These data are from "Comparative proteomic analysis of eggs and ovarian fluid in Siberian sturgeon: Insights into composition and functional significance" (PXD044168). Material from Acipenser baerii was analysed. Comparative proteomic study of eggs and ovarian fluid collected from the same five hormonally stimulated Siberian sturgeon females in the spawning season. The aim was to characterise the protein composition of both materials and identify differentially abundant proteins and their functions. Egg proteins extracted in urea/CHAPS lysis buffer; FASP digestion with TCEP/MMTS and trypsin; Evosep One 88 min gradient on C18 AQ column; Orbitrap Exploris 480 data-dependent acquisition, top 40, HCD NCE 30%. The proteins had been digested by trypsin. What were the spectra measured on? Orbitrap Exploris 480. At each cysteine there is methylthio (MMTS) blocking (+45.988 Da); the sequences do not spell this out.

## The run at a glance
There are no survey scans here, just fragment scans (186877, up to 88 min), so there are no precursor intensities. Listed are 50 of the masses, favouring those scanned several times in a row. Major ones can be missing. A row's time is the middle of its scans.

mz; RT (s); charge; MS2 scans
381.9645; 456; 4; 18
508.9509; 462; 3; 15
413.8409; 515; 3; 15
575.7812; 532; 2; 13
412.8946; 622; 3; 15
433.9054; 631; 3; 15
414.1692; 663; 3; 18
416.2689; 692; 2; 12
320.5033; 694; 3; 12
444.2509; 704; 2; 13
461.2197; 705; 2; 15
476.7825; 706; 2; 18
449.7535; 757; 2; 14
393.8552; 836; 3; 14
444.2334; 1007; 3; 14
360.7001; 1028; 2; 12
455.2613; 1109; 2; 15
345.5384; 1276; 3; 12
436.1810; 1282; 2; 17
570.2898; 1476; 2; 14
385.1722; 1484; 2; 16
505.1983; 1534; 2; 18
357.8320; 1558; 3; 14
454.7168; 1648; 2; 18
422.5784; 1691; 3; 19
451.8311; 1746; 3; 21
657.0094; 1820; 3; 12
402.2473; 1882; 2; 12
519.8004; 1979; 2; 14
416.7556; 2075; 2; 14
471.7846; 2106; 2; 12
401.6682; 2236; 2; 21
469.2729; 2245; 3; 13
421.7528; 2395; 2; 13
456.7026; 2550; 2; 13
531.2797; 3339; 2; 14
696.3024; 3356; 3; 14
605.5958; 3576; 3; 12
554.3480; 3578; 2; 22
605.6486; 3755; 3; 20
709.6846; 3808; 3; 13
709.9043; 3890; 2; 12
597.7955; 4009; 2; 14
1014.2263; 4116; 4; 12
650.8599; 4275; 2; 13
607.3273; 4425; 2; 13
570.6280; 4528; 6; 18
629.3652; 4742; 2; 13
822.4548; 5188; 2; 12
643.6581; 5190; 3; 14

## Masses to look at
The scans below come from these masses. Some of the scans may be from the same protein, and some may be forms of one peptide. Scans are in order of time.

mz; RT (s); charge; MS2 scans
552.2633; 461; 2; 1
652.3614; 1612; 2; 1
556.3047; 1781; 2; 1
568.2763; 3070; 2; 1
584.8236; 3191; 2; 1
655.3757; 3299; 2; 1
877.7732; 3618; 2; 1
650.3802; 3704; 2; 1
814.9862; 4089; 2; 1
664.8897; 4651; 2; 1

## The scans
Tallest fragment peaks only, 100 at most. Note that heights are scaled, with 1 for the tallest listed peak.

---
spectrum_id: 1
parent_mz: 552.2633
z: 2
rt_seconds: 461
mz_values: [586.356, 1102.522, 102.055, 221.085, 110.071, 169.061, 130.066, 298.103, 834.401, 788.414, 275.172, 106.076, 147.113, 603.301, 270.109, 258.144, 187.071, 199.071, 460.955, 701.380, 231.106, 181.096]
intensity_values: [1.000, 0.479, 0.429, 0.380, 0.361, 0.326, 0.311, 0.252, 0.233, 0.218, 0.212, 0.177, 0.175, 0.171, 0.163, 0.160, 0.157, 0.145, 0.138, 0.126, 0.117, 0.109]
Peak identities: a1 at 102.055, y1 at 147.113, b2-H2O at 169.061, b2 at 187.071, y2-NH3 at 258.144, y2 at 275.172, b3-H2O at 298.103, y5 at 586.356, y6 at 701.380, y7 at 788.414
Sequence: EGESDPTLQK (near certain, 98%)

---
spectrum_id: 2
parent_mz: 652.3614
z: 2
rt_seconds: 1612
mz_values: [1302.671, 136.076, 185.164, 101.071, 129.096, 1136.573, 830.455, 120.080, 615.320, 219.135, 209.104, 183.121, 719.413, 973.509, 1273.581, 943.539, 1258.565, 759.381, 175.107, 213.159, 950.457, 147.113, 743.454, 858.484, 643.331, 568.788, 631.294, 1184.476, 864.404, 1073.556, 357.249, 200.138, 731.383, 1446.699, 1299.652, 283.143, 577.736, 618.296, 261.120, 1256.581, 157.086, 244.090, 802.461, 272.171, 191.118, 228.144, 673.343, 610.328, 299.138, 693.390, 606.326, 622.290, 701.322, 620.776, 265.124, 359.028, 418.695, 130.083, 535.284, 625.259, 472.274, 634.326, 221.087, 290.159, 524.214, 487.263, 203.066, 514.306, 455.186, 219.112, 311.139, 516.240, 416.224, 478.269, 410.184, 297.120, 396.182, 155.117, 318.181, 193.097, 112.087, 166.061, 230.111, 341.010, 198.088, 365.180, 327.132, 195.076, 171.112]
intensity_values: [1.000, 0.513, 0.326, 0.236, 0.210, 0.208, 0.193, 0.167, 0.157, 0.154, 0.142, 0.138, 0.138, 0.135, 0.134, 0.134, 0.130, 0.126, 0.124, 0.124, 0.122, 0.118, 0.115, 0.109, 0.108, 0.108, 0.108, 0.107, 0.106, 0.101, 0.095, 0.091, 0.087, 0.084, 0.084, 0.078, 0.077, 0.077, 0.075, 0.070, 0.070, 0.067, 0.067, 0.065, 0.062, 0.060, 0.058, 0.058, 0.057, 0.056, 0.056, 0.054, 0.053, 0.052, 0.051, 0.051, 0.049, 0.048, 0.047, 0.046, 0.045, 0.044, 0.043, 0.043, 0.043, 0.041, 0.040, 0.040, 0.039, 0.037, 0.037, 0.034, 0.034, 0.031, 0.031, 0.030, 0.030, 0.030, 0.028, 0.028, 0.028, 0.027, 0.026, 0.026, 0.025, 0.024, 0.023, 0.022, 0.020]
Peak identities: none
Sequence: no reliable match

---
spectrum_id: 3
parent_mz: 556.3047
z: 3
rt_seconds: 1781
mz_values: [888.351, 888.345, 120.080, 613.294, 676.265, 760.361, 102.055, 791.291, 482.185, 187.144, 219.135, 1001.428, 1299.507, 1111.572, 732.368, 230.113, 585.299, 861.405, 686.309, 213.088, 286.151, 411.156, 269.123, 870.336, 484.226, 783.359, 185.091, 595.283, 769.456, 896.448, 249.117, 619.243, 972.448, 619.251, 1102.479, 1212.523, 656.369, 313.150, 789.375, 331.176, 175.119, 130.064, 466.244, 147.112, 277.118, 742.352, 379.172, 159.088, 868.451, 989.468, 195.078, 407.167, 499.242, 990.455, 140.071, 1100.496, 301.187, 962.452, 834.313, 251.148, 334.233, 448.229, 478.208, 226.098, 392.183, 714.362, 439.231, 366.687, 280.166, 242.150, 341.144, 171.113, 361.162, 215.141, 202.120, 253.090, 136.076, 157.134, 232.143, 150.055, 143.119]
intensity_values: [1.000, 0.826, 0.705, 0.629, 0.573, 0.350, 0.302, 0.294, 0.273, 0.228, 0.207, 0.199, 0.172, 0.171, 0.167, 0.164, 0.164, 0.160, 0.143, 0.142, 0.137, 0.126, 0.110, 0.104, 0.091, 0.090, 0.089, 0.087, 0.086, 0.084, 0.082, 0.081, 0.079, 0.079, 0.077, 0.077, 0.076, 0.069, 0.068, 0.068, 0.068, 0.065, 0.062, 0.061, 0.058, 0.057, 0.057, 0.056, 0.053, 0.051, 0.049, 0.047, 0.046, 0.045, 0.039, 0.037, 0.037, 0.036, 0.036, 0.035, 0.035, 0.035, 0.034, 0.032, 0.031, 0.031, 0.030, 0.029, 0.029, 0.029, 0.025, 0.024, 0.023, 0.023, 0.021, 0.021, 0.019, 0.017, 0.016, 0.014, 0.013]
Peak identities: Imm-E at 102.055, y1 at 147.112, b7^2+ at 392.183, b4-NH3 at 439.231, y6 at 656.369, b6 at 686.309, y7 at 769.456, b7 at 783.359, a8 at 868.451, b8 at 896.448
Sequence: GELRDDPIISTHLAK as its M+2 isotope (toss-up, 60%)

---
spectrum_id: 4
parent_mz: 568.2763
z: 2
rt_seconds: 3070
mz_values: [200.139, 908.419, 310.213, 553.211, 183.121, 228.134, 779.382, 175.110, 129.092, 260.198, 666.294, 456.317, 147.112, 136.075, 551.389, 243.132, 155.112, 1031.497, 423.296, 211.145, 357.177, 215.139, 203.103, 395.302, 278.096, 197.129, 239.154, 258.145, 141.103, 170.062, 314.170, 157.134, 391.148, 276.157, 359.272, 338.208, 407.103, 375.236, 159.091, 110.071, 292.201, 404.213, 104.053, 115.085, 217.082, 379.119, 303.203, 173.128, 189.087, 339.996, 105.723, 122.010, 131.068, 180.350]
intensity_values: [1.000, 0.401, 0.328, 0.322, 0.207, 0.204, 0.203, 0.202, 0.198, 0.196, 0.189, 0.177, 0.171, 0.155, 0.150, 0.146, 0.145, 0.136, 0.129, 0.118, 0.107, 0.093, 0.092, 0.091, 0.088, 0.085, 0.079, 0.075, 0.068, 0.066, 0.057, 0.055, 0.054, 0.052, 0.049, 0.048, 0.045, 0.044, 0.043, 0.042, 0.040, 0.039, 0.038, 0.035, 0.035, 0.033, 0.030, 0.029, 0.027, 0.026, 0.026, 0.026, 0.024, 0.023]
Peak identities: y1 at 147.112, a2 at 200.139, int(IE-CO) at 215.139, b2 at 228.134, int(IE) at 243.132, y2-H2O at 258.145, y2 at 276.157, b3 at 357.177, int(ICQ) at 391.148, y3 at 404.213, int(CQE) at 407.103, y4 at 553.211, y5 at 666.294, y6 at 779.382, y7 at 908.419
Sequence: NIELICQEK (near certain, 99%)

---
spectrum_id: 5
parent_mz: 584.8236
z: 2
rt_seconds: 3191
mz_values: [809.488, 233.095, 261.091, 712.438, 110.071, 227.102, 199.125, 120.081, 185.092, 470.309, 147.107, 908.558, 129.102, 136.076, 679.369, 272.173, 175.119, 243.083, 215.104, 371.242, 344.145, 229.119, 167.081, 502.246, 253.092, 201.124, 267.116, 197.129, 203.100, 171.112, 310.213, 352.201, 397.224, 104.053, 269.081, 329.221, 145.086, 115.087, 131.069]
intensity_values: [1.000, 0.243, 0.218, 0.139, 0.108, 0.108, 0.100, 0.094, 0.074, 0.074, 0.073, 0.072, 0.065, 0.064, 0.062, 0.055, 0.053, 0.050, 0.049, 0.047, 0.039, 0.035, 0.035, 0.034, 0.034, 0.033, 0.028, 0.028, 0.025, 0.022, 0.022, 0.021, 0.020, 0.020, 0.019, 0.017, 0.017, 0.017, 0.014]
Peak identities: Imm-M at 104.053, y1 at 175.119, int(VP) at 197.129, int(PE) at 227.102, a2 at 233.095, b2-H2O at 243.083, b2 at 261.091, y2 at 272.173, y3 at 371.242, y4 at 470.309, y6 at 712.438, y7 at 809.488, y8 at 908.558
Sequence: EMVPELVVPR (near certain, 99%)

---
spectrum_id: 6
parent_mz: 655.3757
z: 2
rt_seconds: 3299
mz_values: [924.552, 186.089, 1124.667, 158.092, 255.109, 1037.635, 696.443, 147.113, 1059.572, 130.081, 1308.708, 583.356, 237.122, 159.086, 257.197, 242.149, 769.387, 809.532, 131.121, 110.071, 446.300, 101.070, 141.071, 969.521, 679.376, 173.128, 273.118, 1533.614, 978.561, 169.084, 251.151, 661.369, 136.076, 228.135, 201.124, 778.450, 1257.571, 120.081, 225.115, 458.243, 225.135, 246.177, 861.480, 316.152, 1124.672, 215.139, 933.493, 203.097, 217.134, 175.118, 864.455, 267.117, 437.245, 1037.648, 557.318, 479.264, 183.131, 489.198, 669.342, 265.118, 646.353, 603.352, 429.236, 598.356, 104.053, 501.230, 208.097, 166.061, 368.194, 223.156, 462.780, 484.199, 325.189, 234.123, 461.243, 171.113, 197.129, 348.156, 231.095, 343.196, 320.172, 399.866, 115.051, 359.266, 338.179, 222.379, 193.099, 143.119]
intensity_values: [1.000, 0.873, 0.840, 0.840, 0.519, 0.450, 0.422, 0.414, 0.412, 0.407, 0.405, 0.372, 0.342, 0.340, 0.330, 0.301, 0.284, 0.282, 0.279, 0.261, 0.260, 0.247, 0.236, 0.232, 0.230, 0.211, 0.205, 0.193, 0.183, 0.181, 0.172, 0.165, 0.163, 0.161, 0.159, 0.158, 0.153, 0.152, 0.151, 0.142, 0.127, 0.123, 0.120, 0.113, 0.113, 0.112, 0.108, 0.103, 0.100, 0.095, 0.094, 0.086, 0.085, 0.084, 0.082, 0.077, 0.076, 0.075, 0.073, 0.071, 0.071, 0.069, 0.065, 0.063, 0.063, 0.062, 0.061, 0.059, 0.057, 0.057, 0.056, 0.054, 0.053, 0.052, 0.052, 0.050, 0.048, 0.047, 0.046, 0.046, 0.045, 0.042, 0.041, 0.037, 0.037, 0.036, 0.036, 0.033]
Peak identities: Imm-H at 110.071, y1 at 147.113, a2 at 158.092, int(SI-CO) at 173.128, b2 at 186.089, int(SI) at 201.124, int(LH-CO) at 223.156, y2 at 246.177, int(LH) at 251.151, b3-H2O at 255.109, b3 at 273.118, int(SID) at 316.152, int(LHS-H2O) at 320.172, int(LHS) at 338.179, y3 at 359.266, b4-H2O at 368.194, int(SIDI) at 429.236, y4 at 446.300, y8^2+ at 462.780, int(DILH) at 479.264, b5-NH3 at 484.199, b5 at 501.230, y5 at 583.356, y11^2+ at 598.356, y6 at 696.443, y7 at 809.532, b8 at 864.455, y8 at 924.552, y9 at 1037.635, y10 at 1124.667
Sequence: NASIDILHSIVK (near certain, 99%)

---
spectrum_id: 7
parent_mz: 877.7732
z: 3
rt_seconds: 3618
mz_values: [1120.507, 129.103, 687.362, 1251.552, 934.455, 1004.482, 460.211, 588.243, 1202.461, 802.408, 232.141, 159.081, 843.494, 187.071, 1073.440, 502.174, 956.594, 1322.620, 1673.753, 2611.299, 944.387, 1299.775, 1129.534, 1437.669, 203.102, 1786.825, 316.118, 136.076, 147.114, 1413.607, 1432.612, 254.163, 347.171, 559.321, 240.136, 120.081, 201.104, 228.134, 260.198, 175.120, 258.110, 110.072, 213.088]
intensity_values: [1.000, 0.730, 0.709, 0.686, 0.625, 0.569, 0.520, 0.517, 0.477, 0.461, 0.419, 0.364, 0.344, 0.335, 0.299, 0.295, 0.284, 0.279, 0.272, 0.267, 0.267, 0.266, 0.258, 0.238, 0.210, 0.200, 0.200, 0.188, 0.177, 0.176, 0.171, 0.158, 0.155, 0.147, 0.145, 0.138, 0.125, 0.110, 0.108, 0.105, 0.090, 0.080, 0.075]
Peak identities: y1-H2O at 129.103, y1 at 147.114, b2 at 254.163, y2 at 260.198, y7 at 843.494, b9 at 944.387, y8 at 956.594, b10 at 1073.440, b20-NH3^2+ at 1120.507, b11 at 1202.461, y11 at 1299.775, b13-H2O at 1413.607, b15 at 1673.753, b16 at 1786.825
Sequence: RPGPTGNCDEEKTELIQEVNLLK as its M+2 isotope (very likely, 90%)

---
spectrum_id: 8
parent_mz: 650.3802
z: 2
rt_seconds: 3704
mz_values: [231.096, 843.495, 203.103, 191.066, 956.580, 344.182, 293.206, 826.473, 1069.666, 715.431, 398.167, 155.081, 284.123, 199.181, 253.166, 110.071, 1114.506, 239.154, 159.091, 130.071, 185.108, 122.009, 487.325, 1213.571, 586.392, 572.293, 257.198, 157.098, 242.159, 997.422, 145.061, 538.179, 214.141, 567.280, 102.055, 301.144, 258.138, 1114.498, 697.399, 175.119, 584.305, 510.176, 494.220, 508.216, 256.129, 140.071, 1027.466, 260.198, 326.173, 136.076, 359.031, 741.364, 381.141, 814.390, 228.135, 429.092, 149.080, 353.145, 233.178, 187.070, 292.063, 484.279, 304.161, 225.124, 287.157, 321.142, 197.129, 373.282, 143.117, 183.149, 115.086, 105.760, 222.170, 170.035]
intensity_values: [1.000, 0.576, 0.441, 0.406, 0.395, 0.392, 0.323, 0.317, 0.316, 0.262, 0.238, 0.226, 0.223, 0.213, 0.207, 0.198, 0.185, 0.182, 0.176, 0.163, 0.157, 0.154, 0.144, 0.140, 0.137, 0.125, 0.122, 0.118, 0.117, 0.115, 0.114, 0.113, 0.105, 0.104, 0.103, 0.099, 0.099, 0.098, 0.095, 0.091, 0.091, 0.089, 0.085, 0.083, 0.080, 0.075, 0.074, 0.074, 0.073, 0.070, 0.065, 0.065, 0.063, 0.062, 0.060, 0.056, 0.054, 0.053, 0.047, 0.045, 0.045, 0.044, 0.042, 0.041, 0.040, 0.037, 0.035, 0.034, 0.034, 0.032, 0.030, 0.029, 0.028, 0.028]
Peak identities: Imm-E at 102.055, a2 at 203.103, b2 at 231.096, y2 at 260.198, b3-H2O at 326.173, b3 at 344.182, y3 at 373.282, int(ELIQ) at 484.279, y4 at 487.325, y5 at 586.392, y6 at 715.431, y7-NH3 at 826.473, y7 at 843.495, y8 at 956.580, y9 at 1069.666
Sequence: TELIQEVNLLK (near certain, 99%)

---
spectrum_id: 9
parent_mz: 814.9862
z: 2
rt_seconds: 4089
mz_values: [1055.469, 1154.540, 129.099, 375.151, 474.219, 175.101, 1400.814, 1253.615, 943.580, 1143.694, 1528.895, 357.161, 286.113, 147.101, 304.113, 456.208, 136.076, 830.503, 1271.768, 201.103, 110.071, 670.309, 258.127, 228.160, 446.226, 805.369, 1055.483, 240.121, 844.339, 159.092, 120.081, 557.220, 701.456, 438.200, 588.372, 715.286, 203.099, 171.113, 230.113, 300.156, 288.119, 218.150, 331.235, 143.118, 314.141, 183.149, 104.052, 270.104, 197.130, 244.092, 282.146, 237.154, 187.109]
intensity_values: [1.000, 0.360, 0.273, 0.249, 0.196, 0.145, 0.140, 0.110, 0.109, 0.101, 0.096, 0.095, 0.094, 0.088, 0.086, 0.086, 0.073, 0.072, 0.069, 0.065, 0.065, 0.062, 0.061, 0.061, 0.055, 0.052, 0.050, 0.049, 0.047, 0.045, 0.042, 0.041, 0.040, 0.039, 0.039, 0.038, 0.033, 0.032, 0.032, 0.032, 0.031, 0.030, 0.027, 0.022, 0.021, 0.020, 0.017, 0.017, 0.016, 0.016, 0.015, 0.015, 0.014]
Peak identities: y2 at 218.150, y3 at 331.235, y6 at 588.372, y7 at 701.456, y8 at 830.503, y9 at 943.580, y11 at 1143.694, y12 at 1271.768, y13 at 1400.814, y14 at 1528.895
Sequence: VKEQSILELGSLLAK as its M+1 isotope (near certain, 99%)

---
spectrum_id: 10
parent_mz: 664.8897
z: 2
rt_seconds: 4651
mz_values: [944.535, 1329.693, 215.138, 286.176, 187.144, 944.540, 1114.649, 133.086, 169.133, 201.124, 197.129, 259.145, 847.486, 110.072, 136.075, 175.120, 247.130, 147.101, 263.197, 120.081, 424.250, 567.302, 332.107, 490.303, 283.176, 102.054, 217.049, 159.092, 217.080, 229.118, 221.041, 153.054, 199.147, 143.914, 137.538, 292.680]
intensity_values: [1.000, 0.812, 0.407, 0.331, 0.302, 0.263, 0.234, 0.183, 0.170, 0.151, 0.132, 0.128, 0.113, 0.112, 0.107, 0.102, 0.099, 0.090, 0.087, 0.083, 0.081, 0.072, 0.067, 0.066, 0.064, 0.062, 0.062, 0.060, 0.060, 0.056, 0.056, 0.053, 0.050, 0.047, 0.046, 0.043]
Peak identities: Imm-Y at 136.075, Imm-W at 159.092, y1 at 175.120, a2 at 187.144, b2-H2O at 197.129, b2 at 215.138, b3 at 286.176, y6^2+ at 424.250, y6 at 847.486, y7 at 944.535, y9 at 1114.649
Sequence: TLAVPPWIIYR (very likely, 85%)

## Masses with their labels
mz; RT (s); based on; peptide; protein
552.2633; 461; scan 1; EGESDPTLQK; Microtubule-associated protein RP/EB family member 1 (A0A444UZ40)
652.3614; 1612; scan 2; no label; -
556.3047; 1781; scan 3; GELRDDPIISTHLAK as its M+2 isotope (uncertain); 26S proteasome non-ATPase regulatory subunit 11 (A0A662YWS4), if the peptide is right
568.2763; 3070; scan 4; NIELICQEK; Microtubule-associated protein RP/EB family member 1 (A0A444UZ40)
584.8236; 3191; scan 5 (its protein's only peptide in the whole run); EMVPELVVPR; 39S ribosomal protein L41, mitochondrial (A0A444UYH3) (rests on one peptide)
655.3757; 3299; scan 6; NASIDILHSIVK; 26S proteasome non-ATPase regulatory subunit 11 (A0A662YWS4)
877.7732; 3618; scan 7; RPGPTGNCDEEKTELIQEVNLLK as its M+2 isotope; Microtubule-associated protein RP/EB family member 1 (A0A444UZ40)
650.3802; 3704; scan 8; TELIQEVNLLK; Microtubule-associated protein RP/EB family member 1 (A0A444UZ40)
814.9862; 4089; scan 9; VKEQSILELGSLLAK as its M+1 isotope; 26S proteasome non-ATPase regulatory subunit 11 (A0A662YWS4)
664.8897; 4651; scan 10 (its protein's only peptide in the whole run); TLAVPPWIIYR; POFUT1 (rests on one peptide)

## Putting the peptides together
- Scans 1, 4, 7 and 8: 4 peptides of Microtubule-associated protein RP/EB family member 1 (EOD39_19107, A0A444UZ40, Acipenser ruthenus). These scans cover residues 184-206 and 225-243 of its 1193 residues.
- Scans 6 and 9: 2 peptides of 26S proteasome non-ATPase regulatory subunit 11 (EOD39_9719, A0A662YWS4, Acipenser ruthenus). These scans cover residues 21-32 and 45-59 of its 354 residues. Scan 3 may belong here too.